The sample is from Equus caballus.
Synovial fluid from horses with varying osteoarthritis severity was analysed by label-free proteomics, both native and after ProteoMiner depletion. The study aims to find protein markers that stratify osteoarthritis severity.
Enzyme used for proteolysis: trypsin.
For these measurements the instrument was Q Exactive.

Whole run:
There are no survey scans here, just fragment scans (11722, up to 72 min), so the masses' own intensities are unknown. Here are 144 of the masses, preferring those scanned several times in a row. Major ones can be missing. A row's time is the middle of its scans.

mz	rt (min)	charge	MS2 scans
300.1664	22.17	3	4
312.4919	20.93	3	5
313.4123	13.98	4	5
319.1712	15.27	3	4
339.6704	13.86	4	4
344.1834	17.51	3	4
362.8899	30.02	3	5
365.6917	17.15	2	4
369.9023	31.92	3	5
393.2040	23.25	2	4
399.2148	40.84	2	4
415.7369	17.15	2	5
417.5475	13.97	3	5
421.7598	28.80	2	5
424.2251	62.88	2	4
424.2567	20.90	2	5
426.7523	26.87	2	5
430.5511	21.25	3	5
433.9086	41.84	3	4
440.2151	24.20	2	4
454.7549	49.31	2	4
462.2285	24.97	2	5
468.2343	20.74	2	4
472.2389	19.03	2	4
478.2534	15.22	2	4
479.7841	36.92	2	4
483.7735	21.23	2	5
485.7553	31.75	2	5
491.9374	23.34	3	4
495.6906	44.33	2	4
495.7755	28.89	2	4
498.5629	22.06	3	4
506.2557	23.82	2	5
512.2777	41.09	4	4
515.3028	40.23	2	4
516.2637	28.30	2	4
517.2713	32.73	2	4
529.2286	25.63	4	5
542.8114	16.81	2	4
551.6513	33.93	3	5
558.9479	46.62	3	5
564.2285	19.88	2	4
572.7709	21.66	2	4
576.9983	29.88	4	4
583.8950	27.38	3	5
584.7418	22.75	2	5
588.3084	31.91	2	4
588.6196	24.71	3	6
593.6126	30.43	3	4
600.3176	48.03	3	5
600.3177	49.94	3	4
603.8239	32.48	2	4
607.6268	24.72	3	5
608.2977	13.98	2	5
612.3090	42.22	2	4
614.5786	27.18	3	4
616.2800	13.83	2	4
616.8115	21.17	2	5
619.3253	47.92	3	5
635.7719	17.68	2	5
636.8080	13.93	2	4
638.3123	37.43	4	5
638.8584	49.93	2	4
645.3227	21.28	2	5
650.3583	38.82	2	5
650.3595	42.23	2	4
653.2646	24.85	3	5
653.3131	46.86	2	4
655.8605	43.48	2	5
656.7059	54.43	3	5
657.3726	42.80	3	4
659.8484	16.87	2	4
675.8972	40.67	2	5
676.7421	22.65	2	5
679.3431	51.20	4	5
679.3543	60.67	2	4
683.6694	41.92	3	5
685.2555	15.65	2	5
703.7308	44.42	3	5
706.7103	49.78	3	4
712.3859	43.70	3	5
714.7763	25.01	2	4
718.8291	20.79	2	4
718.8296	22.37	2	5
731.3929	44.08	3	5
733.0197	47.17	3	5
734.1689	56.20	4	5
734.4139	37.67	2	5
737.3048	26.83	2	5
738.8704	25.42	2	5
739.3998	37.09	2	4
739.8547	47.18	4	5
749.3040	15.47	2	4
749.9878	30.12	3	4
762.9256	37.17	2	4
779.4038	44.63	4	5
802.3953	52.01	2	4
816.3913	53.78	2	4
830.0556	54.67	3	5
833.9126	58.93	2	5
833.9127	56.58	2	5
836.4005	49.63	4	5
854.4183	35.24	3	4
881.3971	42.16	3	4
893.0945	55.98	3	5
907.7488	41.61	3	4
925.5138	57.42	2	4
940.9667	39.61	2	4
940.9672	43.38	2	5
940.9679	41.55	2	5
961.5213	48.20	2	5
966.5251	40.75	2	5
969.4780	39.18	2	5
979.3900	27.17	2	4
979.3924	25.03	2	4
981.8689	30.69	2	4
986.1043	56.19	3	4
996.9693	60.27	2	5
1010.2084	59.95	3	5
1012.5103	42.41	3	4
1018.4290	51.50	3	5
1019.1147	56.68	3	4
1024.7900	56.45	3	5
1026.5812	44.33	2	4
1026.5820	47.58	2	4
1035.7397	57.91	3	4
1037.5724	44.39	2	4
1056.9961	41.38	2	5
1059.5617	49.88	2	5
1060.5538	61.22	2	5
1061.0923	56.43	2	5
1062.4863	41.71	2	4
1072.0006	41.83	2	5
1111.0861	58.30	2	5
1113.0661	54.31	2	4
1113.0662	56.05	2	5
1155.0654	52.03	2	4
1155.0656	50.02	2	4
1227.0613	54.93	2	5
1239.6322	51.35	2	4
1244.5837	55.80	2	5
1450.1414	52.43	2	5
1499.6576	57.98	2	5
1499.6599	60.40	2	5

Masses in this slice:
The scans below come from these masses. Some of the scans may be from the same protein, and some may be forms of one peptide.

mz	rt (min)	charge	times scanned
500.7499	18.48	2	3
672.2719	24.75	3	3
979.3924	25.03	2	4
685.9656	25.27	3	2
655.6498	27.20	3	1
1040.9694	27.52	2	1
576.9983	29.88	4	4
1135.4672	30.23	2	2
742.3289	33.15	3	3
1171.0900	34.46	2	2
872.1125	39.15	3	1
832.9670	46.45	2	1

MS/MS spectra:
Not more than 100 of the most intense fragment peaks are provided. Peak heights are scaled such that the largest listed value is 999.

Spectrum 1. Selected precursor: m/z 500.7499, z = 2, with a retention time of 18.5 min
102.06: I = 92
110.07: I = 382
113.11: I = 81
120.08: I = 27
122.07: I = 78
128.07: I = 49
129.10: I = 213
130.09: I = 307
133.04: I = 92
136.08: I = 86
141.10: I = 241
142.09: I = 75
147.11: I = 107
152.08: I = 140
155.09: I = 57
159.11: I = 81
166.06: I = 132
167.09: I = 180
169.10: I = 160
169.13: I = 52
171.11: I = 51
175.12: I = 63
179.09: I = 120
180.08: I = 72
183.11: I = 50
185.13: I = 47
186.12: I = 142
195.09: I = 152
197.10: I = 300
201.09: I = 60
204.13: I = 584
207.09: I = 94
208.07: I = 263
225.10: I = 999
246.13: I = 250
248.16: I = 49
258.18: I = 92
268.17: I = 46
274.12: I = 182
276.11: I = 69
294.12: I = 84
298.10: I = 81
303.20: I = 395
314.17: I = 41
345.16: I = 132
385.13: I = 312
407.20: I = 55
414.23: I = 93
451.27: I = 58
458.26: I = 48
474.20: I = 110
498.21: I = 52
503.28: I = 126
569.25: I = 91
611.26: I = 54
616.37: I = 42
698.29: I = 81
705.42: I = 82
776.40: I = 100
Call: no reliable match

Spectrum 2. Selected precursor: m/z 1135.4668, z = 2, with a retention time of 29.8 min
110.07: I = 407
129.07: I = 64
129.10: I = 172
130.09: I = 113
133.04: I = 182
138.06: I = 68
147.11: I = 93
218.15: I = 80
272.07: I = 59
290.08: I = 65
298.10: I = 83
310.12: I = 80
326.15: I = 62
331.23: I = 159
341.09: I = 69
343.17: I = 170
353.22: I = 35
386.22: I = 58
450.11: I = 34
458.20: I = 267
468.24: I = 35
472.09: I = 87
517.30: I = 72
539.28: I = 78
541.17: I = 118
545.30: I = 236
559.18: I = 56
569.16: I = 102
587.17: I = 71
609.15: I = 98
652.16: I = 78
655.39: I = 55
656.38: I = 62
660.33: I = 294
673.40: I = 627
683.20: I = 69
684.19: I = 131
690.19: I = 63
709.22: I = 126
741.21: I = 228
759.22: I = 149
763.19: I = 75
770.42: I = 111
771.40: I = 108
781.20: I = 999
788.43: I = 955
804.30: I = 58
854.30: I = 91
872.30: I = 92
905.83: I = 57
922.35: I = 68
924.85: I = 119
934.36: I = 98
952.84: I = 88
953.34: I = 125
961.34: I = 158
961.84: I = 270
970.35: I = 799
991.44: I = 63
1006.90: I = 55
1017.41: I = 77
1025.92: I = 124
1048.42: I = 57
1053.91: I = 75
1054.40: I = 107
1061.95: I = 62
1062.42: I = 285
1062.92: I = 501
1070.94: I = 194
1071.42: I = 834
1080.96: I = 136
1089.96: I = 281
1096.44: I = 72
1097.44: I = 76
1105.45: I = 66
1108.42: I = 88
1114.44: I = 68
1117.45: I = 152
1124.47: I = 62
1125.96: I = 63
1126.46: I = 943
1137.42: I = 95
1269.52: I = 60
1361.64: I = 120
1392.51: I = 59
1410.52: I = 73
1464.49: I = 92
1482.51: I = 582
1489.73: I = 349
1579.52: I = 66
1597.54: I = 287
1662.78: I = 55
Call: EC(cam)C(cam)HGDLLEC(cam)ADDRADLAK, carrying a sodium ion in place of a proton (+21.982 Da) at an undetermined site - probable, 90%
Protein: Albumin (ALB, P35747)
Peak annotations: 110.07 = imm H, 129.10 = y1-H2O, 130.09 = y1-NH3, 133.04 = imm C(cam), 147.11 = y1, 218.15 = y2, 272.07 = b2-H2O, 290.08 = b2, 298.10 = internal C(cam)H, 310.12 = internal HGD, 331.23 = y3, 343.17 = internal DRA, 450.11 = b3, 458.20 = internal DRAD, 517.30 = y5, 559.18 = a4, 569.16 = b4-H2O, 587.17 = b4, 655.39 = y6-H2O, 656.38 = y6-NH3, 673.40 = y6, 741.21 = b6-H2O, 759.22 = b6, 770.42 = y7-H2O, 771.40 = y7-NH3, 788.43 = y7, 854.30 = b7-H2O, 872.30 = b7, 961.34 = b16-H2O²⁺, 961.84 = b16-NH3²⁺, 970.35 = b16²⁺, 1061.95 = y18-H2O²⁺, 1062.42 = b18²⁺, 1062.92 = b18²⁺ iso1, 1070.94 = y18²⁺, 1114.44 = b9, 1126.46 = prec-H2O²⁺, 1464.49 = b12-H2O, 1482.51 = b12, 1579.52 = b13-H2O, 1597.54 = b13

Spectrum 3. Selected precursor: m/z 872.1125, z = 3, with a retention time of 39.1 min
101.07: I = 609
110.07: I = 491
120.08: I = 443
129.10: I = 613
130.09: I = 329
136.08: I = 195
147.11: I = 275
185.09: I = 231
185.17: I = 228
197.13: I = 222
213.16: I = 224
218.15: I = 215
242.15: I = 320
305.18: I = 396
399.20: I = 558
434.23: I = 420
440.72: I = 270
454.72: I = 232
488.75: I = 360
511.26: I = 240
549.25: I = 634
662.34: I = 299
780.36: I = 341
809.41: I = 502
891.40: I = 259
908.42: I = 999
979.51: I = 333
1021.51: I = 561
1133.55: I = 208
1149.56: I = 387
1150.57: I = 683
Call: VLNHSDNQLQLTTGNGLFIDESAK - secure, 99%
Protein: a variant or close relative of Serpin family A member 1 (SERPINA1, F7CYP1)
Peak annotations: 101.07 = imm Q, 110.07 = imm H, 120.08 = imm F, 129.10 = y1-H2O, 130.09 = y1-NH3, 147.11 = y1, 185.17 = a2, 213.16 = b2, 218.15 = y2, 242.15 = internal QL, 305.18 = y3, 434.23 = y4, 454.72 = b8²⁺, 511.26 = b9²⁺, 549.25 = y5, 662.34 = y6, 780.36 = b7, 809.41 = y7, 891.40 = b8-NH3, 908.42 = b8, 979.51 = y9, 1021.51 = b9, 1133.55 = y11-NH3, 1149.56 = b10, 1150.57 = y11

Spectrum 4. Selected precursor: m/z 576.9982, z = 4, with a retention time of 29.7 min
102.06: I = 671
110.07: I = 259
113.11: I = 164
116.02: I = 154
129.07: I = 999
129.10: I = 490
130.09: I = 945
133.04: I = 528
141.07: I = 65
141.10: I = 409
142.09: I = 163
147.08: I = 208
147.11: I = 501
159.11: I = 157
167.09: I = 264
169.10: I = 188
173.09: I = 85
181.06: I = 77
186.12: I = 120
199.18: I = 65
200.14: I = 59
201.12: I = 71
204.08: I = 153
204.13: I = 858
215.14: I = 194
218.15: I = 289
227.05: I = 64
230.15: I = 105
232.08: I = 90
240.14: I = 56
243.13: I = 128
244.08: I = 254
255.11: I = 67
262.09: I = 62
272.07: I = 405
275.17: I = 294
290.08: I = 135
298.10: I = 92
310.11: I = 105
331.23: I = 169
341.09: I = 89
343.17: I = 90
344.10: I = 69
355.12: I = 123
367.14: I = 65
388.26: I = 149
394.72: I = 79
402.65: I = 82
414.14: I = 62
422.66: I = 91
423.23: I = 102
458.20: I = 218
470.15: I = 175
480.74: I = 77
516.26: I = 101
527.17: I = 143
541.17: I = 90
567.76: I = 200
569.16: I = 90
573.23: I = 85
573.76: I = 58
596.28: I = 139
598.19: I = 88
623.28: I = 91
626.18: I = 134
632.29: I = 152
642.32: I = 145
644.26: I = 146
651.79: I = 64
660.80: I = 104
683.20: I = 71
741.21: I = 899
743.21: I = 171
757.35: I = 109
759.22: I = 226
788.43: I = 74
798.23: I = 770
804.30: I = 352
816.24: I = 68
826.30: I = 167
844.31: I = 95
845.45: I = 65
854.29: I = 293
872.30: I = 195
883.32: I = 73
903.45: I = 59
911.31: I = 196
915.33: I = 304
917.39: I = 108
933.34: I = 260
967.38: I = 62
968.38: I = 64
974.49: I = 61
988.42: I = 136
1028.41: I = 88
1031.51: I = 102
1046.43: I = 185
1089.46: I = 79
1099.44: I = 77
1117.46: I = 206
Call: EC(cam)C(cam)HGDLLEC(cam)ADD(cam)RADLAK - outside chance, 25%; else EC(cam)C(cam)HGDLLEC(cam)ADDRAD(cam)LAK - outside chance, 25%; else EC(cam)C(cam)HGDLLEC(cam)AD(cam)DRADLAK - outside chance, 20%; else something else - outside chance, 30%
The fragments leave the site open.
Protein: Albumin (ALB, P35747), if the peptide is right
Peak annotations (first sequence): 102.06 = a1, 110.07 = imm H, 129.10 = y1-H2O, 130.09 = y1-NH3, 133.04 = imm C(cam), 147.11 = y1, 200.14 = y2-H2O, 201.12 = y2-NH3, 218.15 = y2, 262.09 = a2, 272.07 = b2-H2O, 290.08 = b2, 310.11 = internal HGD, 331.23 = y3, 343.17 = internal RAD, 355.12 = internal C(cam)HG, 423.23 = y7²⁺, 470.15 = internal C(cam)HGD, 480.74 = y8²⁺, 516.26 = y9²⁺, 569.16 = b4-H2O, 596.28 = y10²⁺, 626.18 = b5-H2O, 651.79 = y11-H2O²⁺, 660.80 = y11²⁺, 741.21 = b6-H2O, 759.22 = b6, 844.31 = a7, 845.45 = y7, 854.29 = b7-H2O, 872.30 = b7, 967.38 = b8-H2O, 968.38 = b8-H2O iso1, 1031.51 = y9

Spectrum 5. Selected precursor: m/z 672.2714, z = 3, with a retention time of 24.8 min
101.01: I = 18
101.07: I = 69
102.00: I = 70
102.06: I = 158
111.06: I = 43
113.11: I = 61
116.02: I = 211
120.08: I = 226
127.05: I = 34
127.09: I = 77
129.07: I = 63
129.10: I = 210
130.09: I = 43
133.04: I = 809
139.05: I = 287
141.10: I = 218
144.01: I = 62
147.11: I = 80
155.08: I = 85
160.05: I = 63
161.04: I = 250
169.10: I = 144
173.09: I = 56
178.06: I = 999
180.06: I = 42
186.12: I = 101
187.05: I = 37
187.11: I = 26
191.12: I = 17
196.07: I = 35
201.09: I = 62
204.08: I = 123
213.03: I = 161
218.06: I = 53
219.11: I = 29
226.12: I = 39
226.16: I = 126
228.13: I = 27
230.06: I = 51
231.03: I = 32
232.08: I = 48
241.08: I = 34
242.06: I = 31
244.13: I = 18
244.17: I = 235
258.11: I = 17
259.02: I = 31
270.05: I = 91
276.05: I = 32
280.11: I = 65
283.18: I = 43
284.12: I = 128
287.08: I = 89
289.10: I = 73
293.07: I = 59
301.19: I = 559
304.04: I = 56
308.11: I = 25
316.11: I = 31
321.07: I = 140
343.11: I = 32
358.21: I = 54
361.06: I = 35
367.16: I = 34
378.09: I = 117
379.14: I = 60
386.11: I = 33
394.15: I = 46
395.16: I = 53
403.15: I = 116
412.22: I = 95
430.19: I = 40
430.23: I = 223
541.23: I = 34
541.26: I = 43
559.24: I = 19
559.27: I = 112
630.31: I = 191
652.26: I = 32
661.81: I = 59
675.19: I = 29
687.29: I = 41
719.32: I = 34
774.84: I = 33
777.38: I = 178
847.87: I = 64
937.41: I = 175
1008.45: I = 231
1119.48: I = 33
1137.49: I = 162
Call: C(cam)C(cam)GAEDK(cam)EAC(cam)FAEEGPK - probable, 85%; else something else - outside chance, 15%
Protein: a variant or close relative of Albumin (ALB, P35747)
Peak annotations: 101.07 = internal GA-CO, 102.06 = imm E, 120.08 = imm F, 127.09 = internal GP-CO, 129.07 = internal GA, 129.10 = y1-H2O, 130.09 = y1-NH3, 133.04 = a1, 147.11 = y1, 155.08 = internal GP, 173.09 = internal AE-CO, 191.12 = internal FA-CO, 201.09 = internal AE, 204.08 = internal AC(cam)-CO, 218.06 = internal C(cam)G, 219.11 = internal FA, 226.16 = y2-H2O, 232.08 = internal AC(cam), 244.17 = y2, 258.11 = internal GAE, 280.11 = internal C(cam)F-CO, 283.18 = y3-H2O, 284.12 = internal EGP, 289.10 = internal C(cam)GA, 293.07 = a2, 301.19 = y3, 308.11 = internal C(cam)F, 316.11 = internal AED, 321.07 = b2, 378.09 = b3, 379.14 = internal AC(cam)F, 412.22 = y4-H2O, 430.19 = internal EDK(cam), 430.23 = y4, 541.26 = y5-H2O, 559.24 = internal EDK(cam)E, 559.27 = y5, 630.31 = y6, 661.81 = y11²⁺, 675.19 = b6-H2O, 719.32 = y12²⁺, 774.84 = y13-H2O²⁺, 777.38 = y7, 847.87 = y15²⁺, 937.41 = y8, 1008.45 = y9, 1119.48 = y10-H2O, 1137.49 = y10

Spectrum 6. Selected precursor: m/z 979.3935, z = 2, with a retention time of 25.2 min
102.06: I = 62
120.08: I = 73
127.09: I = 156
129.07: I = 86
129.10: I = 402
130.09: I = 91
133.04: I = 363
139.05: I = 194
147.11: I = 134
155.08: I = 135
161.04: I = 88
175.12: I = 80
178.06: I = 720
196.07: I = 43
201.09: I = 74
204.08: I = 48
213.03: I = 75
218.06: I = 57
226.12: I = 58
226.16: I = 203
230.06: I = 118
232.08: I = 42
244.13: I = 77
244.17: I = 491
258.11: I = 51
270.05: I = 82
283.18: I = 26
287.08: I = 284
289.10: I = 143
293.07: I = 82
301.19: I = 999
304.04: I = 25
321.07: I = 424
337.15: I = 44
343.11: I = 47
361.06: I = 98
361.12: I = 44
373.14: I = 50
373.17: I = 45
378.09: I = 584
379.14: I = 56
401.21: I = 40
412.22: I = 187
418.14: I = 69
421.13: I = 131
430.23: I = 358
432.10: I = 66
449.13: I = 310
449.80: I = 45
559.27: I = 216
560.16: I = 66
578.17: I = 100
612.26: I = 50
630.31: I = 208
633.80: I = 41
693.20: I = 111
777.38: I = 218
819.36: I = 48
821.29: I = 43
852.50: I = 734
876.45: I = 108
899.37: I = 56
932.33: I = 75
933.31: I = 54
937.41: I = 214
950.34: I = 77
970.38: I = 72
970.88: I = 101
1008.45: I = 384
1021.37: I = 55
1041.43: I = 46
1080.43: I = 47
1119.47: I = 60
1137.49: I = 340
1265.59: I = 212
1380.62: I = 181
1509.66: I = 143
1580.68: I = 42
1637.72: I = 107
Relative to scan 5, the neutral mass is about 57.02 Da lighter. Shared peaks include that scan's y3, y4, y5, y6, y7, y8, y9 and y10. Shifted by that mass, divided by the ion's charge: that scan's y15²⁺ to 819.36.
Call: C(cam)C(cam)GAEDKEAC(cam)FAEEGPK - secure, 99%
Protein: a variant or close relative of Albumin (ALB, P35747)
Peak annotations: 102.06 = imm E, 120.08 = imm F, 127.09 = internal GP-CO, 129.07 = internal GA, 129.10 = y1-H2O, 130.09 = y1-NH3, 133.04 = a1, 147.11 = y1, 155.08 = internal GP, 201.09 = internal AE, 204.08 = internal AC(cam)-CO, 218.06 = internal C(cam)G, 226.16 = y2-H2O, 232.08 = internal AC(cam), 244.13 = internal DK, 244.17 = y2, 258.11 = internal GAE, 283.18 = y3-H2O, 289.10 = internal C(cam)GA, 293.07 = a2, 301.19 = y3, 321.07 = b2, 343.11 = internal EAC(cam)-H2O, 361.12 = internal EAC(cam), 373.14 = internal GAED, 373.17 = internal EDK, 378.09 = b3, 379.14 = internal AC(cam)F, 412.22 = y4-H2O, 418.14 = internal C(cam)GAE, 421.13 = a4, 430.23 = y4, 449.13 = b4, 559.27 = y5, 560.16 = b5-H2O, 578.17 = b5, 630.31 = y6, 693.20 = b6, 777.38 = y7, 819.36 = y15²⁺, 821.29 = b7, 899.37 = y16²⁺, 932.33 = b8-H2O, 933.31 = b8-NH3, 937.41 = y8, 950.34 = b8, 970.38 = prec-H2O²⁺, 970.88 = prec-NH3²⁺, 1008.45 = y9, 1021.37 = b9, 1137.49 = y10, 1265.59 = y11, 1380.62 = y12, 1509.66 = y13, 1580.68 = y14, 1637.72 = y15

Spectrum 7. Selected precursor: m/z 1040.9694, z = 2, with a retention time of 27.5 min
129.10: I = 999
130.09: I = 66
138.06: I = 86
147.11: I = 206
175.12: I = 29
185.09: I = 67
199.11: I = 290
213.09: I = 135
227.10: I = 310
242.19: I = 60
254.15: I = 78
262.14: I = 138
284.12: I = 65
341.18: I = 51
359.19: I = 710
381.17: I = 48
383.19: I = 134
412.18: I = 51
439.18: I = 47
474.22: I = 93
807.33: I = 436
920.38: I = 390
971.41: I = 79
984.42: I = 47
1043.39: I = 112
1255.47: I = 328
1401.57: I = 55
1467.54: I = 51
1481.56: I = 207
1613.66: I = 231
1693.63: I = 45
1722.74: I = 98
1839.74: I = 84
Call: LKPEPDAQC(cam)AAFQEDPDK plus a sodium ion in place of a proton (+21.982 Da), site not determined - probable, 90%
Protein: Albumin (ALB, P35747)
Peak annotations: 129.10 = y1-H2O, 130.09 = y1-NH3, 147.11 = y1, 185.09 = internal PD-CO, 199.11 = internal PE-CO, 213.09 = internal PD, 227.10 = internal PE, 242.19 = b2, 262.14 = y2, 284.12 = internal PDA, 341.18 = y3-H2O, 359.19 = y3, 412.18 = internal PDAQ, 439.18 = internal PEPD, 474.22 = y4, 807.33 = y14²⁺, 920.38 = y16²⁺, 971.41 = y8, 984.42 = y17²⁺, 1401.57 = y12, 1613.66 = y14, 1722.74 = b15, 1839.74 = y16

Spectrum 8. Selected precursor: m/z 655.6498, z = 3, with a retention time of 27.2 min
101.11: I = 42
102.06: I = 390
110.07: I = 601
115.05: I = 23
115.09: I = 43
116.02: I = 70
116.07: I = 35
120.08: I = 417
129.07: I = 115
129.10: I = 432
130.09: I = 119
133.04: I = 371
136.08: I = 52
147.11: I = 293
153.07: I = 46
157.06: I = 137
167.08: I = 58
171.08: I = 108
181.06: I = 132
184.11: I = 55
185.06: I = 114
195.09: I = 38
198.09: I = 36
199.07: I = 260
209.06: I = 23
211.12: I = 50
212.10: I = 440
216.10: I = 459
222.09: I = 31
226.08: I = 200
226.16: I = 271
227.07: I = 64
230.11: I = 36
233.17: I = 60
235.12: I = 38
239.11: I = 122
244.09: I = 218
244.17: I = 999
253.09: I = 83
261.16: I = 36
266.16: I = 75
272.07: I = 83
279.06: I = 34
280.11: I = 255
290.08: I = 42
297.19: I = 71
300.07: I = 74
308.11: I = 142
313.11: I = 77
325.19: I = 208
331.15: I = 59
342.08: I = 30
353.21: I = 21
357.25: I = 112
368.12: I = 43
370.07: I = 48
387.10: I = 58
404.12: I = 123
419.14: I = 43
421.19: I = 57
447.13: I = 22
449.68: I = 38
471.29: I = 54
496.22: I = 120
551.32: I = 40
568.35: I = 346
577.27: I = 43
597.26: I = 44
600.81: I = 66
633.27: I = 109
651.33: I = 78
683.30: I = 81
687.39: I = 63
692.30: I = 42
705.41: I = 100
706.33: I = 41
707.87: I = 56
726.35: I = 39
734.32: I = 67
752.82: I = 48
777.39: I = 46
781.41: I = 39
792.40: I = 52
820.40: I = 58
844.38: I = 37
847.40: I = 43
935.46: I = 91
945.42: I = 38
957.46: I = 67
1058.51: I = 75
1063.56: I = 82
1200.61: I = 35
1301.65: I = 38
Call: NEC(cam)FLTHKDDHPNLPK - secure, 99%
Protein: Albumin (ALB, P35747)
Peak annotations: 101.11 = imm K, 102.06 = imm E, 110.07 = imm H, 120.08 = imm F, 129.10 = y1-H2O, 130.09 = y1-NH3, 133.04 = imm C(cam), 147.11 = y1, 184.11 = internal PN-CO, 211.12 = internal TH-CO, 212.10 = internal PN, 216.10 = a2, 226.08 = b2-H2O, 226.16 = y2-H2O, 227.07 = b2-NH3, 233.17 = internal FL-CO, 235.12 = internal HP, 239.11 = internal TH, 244.09 = b2, 244.17 = y2, 253.09 = internal DH, 261.16 = internal FL, 266.16 = internal HK, 272.07 = internal EC(cam)-H2O, 280.11 = internal C(cam)F-CO, 290.08 = internal EC(cam), 308.11 = internal C(cam)F, 325.19 = internal PNL, 353.21 = y6²⁺, 357.25 = y3, 368.12 = internal DDH, 387.10 = b3-NH3, 404.12 = b3, 421.19 = internal C(cam)FL, 471.29 = y4, 496.22 = internal HKDD, 551.32 = y5-NH3, 568.35 = y5, 600.81 = y10²⁺, 651.33 = y11²⁺, 705.41 = y6, 707.87 = y12²⁺, 781.41 = y13²⁺, 935.46 = y8, 1063.56 = y9, 1200.61 = y10, 1301.65 = y11

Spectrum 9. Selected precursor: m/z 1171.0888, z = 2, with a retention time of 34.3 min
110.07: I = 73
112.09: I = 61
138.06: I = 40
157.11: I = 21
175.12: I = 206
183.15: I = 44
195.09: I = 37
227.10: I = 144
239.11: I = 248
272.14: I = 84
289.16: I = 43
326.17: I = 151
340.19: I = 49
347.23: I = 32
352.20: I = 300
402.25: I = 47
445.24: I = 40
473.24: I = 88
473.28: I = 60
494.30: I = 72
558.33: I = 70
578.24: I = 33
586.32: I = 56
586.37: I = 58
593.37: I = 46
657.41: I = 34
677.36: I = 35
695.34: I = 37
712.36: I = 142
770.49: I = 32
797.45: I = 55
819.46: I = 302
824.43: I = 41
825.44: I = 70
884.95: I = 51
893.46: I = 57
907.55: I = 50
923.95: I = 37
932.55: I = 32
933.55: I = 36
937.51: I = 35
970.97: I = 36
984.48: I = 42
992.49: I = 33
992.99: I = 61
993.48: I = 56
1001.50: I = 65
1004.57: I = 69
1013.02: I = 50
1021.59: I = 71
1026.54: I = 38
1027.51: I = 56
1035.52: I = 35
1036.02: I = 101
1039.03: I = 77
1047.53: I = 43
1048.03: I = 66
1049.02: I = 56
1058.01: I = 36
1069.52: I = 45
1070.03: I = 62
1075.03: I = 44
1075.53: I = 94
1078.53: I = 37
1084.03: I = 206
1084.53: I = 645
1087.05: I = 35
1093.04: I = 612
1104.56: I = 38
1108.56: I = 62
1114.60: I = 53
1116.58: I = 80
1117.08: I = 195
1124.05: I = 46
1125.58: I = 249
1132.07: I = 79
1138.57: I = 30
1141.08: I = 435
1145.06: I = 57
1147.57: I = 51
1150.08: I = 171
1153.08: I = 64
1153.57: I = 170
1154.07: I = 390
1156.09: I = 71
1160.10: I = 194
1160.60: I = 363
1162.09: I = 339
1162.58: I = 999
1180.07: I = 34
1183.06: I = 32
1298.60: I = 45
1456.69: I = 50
Call: LPESERLPC(cam)SENHLALALNR, carrying a sodium ion in place of a proton (+21.982 Da) at an undetermined site - probable, 90%
Protein: Albumin (ALB, P35747)
Peak annotations: 110.07 = imm H, 112.09 = imm R-NH3, 157.11 = y1-H2O, 175.12 = y1, 183.15 = a2, 272.14 = y2-NH3, 289.16 = y2, 340.19 = b3, 402.25 = y3, 473.28 = y4, 586.37 = y5, 657.41 = y6, 695.34 = b6-NH3, 712.36 = b6, 770.49 = y7, 797.45 = a7, 825.44 = b7, 884.95 = y15-NH3²⁺, 893.46 = y15²⁺, 907.55 = y8, 992.49 = y17-H2O²⁺, 992.99 = y17-NH3²⁺, 1001.50 = y17²⁺, 1004.57 = y9-NH3, 1021.59 = y9, 1075.03 = b19-H2O²⁺, 1075.53 = b19-NH3²⁺, 1084.03 = b19²⁺, 1162.09 = prec-H2O²⁺, 1162.58 = prec-NH3²⁺

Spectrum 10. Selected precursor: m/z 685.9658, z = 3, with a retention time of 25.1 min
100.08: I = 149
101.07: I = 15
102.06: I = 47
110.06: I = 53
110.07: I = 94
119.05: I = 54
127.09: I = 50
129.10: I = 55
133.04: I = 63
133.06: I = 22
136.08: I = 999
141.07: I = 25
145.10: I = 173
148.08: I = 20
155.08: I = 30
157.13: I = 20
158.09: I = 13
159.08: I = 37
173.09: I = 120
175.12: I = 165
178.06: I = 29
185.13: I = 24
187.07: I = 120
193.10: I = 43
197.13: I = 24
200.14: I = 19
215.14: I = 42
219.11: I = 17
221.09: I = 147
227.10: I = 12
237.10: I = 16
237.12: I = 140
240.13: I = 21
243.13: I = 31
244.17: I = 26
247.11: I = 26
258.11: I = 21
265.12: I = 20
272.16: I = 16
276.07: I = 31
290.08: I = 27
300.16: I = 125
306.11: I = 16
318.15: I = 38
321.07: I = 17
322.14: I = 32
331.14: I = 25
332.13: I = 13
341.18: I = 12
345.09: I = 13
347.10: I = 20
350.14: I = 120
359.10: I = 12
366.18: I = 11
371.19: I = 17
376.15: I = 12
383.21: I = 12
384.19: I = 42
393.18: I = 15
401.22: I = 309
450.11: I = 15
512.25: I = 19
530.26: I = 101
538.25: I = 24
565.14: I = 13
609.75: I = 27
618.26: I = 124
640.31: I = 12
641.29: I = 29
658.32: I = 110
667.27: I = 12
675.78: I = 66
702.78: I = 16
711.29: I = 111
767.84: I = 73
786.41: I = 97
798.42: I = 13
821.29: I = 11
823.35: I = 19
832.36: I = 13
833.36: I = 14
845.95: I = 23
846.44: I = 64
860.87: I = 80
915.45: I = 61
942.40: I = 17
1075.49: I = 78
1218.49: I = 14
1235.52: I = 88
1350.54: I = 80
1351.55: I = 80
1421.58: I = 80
Call: ATYGELADC(cam)C(cam)EKQEPER - secure, 99%
Protein: Albumin (ALB, P35747)
Peak annotations: 101.07 = imm Q, 102.06 = imm E, 133.04 = imm C(cam), 136.08 = imm Y, 145.10 = a2, 155.08 = b2-H2O, 157.13 = internal LA-CO, 158.09 = y1-NH3, 159.08 = internal GE-CO, 173.09 = b2, 175.12 = y1, 185.13 = internal LA, 187.07 = internal GE, 193.10 = internal YG-CO, 215.14 = internal EL-CO, 221.09 = internal YG, 227.10 = internal EP, 237.12 = internal TY-CO, 243.13 = internal EL, 247.11 = internal TY-H2O, 258.11 = internal QE, 265.12 = internal TY, 276.07 = internal DC(cam), 290.08 = internal C(cam)E, 300.16 = internal GEL, 318.15 = b3-H2O, 321.07 = internal C(cam)C(cam), 322.14 = internal TYG, 332.13 = internal YGE-H2O, 347.10 = internal ADC(cam), 350.14 = internal YGE, 371.19 = internal GELA, 383.21 = y3-H2O, 384.19 = y3-NH3, 393.18 = b4, 401.22 = y3, 450.11 = internal C(cam)C(cam)E, 512.25 = y4-H2O, 530.26 = y4, 538.25 = y8²⁺, 565.14 = internal DC(cam)C(cam)E, 609.75 = y9-NH3²⁺, 618.26 = y9²⁺, 640.31 = y5-H2O, 641.29 = y5-NH3, 658.32 = y5, 667.27 = y10-NH3²⁺, 675.78 = y10²⁺, 702.78 = y11-NH3²⁺, 711.29 = y11²⁺, 767.84 = y12²⁺, 786.41 = y6, 823.35 = y13-H2O²⁺, 832.36 = y13²⁺, 860.87 = y14²⁺, 915.45 = y7, 942.40 = y15²⁺, 1075.49 = y8, 1218.49 = y9-NH3, 1235.52 = y9, 1350.54 = y10, 1351.55 = y10 iso1, 1421.58 = y11

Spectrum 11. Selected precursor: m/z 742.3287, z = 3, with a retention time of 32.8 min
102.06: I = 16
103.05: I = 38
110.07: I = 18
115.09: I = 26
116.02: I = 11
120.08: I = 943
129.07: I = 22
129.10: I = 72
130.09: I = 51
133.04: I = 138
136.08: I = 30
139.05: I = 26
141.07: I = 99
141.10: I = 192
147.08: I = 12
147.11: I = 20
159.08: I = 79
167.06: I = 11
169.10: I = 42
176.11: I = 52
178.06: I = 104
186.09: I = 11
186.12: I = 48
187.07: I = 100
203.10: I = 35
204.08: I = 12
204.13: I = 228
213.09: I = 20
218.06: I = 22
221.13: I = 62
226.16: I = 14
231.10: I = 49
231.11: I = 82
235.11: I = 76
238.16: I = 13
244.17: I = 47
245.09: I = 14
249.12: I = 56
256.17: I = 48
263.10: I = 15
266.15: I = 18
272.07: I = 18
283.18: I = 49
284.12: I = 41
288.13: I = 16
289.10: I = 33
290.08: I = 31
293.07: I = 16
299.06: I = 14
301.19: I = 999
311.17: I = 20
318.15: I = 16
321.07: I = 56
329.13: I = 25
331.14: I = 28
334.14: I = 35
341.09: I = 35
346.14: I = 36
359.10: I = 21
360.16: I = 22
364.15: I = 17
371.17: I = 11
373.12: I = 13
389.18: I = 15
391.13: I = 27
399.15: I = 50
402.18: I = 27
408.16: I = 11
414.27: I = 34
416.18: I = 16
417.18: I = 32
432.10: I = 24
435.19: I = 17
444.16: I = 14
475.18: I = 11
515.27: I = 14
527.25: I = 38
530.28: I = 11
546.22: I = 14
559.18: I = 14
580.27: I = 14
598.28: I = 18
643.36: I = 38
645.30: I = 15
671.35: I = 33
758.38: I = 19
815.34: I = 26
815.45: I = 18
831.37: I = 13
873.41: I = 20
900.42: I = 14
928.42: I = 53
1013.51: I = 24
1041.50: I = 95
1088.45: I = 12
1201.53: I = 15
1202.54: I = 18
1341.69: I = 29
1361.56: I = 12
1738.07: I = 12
Call: none found

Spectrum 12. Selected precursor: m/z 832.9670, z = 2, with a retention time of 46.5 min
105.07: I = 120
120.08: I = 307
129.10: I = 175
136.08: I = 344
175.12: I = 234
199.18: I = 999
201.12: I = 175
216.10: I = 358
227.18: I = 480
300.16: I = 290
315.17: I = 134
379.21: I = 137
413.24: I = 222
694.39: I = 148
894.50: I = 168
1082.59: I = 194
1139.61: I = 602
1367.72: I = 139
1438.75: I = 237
Call: LIADLGSTSITTLGFR - secure, 99%
Protein: FAM3 metabolism regulating signaling molecule C (FAM3C, A0A3Q2HAZ3)
Peak annotations: 120.08 = imm F, 175.12 = y1, 199.18 = a2, 201.12 = internal SI, 227.18 = b2, 300.16 = internal IAD, 379.21 = y3, 413.24 = b4, 694.39 = y6, 894.50 = y8, 1082.59 = y10, 1139.61 = y11, 1367.72 = y13, 1438.75 = y14

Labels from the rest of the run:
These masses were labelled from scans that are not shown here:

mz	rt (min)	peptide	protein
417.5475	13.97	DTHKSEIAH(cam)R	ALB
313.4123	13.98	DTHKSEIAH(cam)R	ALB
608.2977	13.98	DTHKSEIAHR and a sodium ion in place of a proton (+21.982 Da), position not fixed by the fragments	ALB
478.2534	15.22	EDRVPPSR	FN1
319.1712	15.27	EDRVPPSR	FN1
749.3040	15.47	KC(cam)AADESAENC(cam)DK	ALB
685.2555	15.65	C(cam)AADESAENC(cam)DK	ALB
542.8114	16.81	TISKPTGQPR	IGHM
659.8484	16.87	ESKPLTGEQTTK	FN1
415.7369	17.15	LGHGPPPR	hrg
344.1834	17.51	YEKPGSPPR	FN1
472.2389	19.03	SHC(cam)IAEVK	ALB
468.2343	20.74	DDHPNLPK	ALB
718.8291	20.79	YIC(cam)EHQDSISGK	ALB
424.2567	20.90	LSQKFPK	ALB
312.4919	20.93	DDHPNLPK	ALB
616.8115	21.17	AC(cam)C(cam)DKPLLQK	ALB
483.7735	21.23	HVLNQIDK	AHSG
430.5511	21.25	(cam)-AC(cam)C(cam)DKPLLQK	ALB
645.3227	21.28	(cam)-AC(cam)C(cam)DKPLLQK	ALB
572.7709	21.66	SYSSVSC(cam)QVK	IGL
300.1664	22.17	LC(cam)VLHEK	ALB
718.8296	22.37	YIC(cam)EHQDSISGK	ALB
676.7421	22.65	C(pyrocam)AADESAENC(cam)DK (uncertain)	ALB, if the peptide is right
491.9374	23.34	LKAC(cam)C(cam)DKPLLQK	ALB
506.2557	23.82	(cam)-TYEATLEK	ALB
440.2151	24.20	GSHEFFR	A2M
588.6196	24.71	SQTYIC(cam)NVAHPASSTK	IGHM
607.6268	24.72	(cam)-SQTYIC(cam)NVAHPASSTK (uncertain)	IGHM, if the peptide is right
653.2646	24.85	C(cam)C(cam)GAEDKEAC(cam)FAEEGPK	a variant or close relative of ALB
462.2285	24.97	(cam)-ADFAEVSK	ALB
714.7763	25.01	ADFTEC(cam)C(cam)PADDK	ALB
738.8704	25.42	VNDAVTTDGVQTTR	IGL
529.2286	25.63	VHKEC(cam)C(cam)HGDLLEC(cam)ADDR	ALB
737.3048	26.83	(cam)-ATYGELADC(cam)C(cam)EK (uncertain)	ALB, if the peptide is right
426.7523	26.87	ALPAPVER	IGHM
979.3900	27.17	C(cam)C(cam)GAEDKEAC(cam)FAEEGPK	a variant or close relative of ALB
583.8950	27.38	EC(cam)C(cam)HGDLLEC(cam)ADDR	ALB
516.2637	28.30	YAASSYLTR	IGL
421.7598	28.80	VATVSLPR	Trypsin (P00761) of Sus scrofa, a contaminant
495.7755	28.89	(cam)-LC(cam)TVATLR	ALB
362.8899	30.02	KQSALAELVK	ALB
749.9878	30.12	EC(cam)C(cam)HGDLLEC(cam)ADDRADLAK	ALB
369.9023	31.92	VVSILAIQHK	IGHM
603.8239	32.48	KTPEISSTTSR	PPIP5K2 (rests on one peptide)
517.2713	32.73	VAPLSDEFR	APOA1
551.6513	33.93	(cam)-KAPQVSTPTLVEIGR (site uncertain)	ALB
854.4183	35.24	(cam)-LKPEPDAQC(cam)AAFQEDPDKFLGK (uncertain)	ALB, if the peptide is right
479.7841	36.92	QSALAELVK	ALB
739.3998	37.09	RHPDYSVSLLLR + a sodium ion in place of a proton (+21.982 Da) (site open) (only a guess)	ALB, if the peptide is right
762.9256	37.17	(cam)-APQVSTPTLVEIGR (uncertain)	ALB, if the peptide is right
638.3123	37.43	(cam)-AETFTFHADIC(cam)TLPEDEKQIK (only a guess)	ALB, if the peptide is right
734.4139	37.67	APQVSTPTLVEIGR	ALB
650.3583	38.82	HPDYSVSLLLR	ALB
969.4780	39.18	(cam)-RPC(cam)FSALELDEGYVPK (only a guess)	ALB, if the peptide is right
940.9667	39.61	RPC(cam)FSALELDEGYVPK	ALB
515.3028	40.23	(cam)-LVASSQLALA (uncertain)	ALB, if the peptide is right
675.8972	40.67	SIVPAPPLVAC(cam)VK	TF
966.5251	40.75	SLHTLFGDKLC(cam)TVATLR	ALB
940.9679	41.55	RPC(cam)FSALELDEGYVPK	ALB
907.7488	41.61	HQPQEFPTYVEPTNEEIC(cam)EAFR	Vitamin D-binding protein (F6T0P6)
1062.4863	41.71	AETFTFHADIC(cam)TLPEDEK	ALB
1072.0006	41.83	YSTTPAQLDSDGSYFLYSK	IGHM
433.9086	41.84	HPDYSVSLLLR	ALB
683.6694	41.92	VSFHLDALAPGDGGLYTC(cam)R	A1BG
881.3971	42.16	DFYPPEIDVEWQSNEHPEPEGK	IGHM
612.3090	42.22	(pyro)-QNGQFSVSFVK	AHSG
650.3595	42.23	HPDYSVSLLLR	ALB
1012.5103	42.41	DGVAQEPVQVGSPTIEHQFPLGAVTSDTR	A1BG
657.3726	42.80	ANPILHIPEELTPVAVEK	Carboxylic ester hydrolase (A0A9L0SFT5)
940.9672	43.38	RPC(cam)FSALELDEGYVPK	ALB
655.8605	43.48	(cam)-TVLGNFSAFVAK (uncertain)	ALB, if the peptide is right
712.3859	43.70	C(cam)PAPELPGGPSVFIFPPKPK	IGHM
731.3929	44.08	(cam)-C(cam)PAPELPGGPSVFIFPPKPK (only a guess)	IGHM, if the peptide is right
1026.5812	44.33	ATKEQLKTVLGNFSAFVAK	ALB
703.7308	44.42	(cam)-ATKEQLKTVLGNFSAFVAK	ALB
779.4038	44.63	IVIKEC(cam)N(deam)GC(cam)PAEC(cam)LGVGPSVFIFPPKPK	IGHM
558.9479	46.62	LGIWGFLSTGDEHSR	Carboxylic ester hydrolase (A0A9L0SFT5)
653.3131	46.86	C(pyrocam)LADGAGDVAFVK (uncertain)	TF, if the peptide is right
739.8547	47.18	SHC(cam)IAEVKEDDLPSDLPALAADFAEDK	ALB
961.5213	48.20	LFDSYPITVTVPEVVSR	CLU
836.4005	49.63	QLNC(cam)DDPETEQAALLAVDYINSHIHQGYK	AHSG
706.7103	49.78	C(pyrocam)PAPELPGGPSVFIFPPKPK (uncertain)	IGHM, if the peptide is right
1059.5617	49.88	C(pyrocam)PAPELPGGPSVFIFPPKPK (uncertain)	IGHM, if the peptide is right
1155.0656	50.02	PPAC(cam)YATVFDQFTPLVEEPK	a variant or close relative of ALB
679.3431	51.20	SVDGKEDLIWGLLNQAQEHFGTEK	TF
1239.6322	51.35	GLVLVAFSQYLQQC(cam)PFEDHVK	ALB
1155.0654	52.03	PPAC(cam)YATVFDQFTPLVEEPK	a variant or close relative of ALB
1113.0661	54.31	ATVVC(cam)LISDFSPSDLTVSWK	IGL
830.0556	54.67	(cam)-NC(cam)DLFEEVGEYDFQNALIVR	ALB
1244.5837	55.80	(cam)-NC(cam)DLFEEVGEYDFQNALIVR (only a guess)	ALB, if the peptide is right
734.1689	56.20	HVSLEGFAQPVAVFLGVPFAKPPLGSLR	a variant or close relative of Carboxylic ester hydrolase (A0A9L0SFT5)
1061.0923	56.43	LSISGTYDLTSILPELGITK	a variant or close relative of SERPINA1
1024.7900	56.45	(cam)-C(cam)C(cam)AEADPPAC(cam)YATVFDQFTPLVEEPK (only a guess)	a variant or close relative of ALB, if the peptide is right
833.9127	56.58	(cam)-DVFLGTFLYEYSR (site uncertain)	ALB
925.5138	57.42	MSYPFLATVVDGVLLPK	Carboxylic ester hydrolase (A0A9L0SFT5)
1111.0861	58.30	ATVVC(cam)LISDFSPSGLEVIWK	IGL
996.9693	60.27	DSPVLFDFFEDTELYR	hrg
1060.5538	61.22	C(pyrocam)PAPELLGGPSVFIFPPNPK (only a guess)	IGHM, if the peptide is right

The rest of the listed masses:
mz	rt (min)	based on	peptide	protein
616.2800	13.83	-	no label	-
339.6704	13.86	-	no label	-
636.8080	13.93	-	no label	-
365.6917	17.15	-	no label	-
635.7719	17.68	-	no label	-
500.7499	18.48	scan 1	no label	-
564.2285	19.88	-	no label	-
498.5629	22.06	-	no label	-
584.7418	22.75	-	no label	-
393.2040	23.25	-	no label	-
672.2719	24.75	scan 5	C(cam)C(cam)GAEDK(cam)EAC(cam)FAEEGPK	a variant or close relative of ALB
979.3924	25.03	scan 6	C(cam)C(cam)GAEDKEAC(cam)FAEEGPK	a variant or close relative of ALB
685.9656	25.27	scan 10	ATYGELADC(cam)C(cam)EKQEPER	ALB
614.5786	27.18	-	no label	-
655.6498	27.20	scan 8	NEC(cam)FLTHKDDHPNLPK	ALB
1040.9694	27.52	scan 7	LKPEPDAQC(cam)AAFQEDPDK with a sodium ion in place of a proton (+21.982 Da); the site is not settled	ALB
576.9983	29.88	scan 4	EC(cam)C(cam)HGDLLEC(cam)ADD(cam)RADLAK (only a guess)	ALB, if the peptide is right
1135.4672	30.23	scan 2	EC(cam)C(cam)HGDLLEC(cam)ADDRADLAK, carrying a sodium ion in place of a proton (+21.982 Da) at an undetermined site	ALB
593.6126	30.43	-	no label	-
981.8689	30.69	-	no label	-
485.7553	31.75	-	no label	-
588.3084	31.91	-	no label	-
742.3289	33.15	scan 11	no label	-
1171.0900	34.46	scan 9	LPESERLPC(cam)SENHLALALNR plus a sodium ion in place of a proton (+21.982 Da), site not determined	ALB
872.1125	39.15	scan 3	VLNHSDNQLQLTTGNGLFIDESAK	a variant or close relative of SERPINA1
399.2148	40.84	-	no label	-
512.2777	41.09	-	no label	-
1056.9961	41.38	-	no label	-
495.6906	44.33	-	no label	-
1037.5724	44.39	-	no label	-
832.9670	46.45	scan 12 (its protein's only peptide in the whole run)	LIADLGSTSITTLGFR	FAM3C (rests on one peptide)
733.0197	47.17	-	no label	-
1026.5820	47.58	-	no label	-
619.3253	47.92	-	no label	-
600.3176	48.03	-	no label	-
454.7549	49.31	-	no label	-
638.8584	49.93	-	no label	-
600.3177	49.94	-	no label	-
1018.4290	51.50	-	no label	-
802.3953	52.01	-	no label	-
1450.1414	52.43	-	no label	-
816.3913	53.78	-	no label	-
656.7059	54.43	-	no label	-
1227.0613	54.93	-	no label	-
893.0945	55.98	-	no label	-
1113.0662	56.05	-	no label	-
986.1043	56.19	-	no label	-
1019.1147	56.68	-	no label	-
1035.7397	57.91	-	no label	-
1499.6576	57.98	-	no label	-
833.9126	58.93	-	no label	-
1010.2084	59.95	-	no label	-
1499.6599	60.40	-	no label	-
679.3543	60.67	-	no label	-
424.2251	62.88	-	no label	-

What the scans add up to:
- Scans 2, 5, 6, 7, 8, 9 and 10: 6 peptides of Albumin (ALB, P35747) or of its close relatives. Scan 4 may belong here too.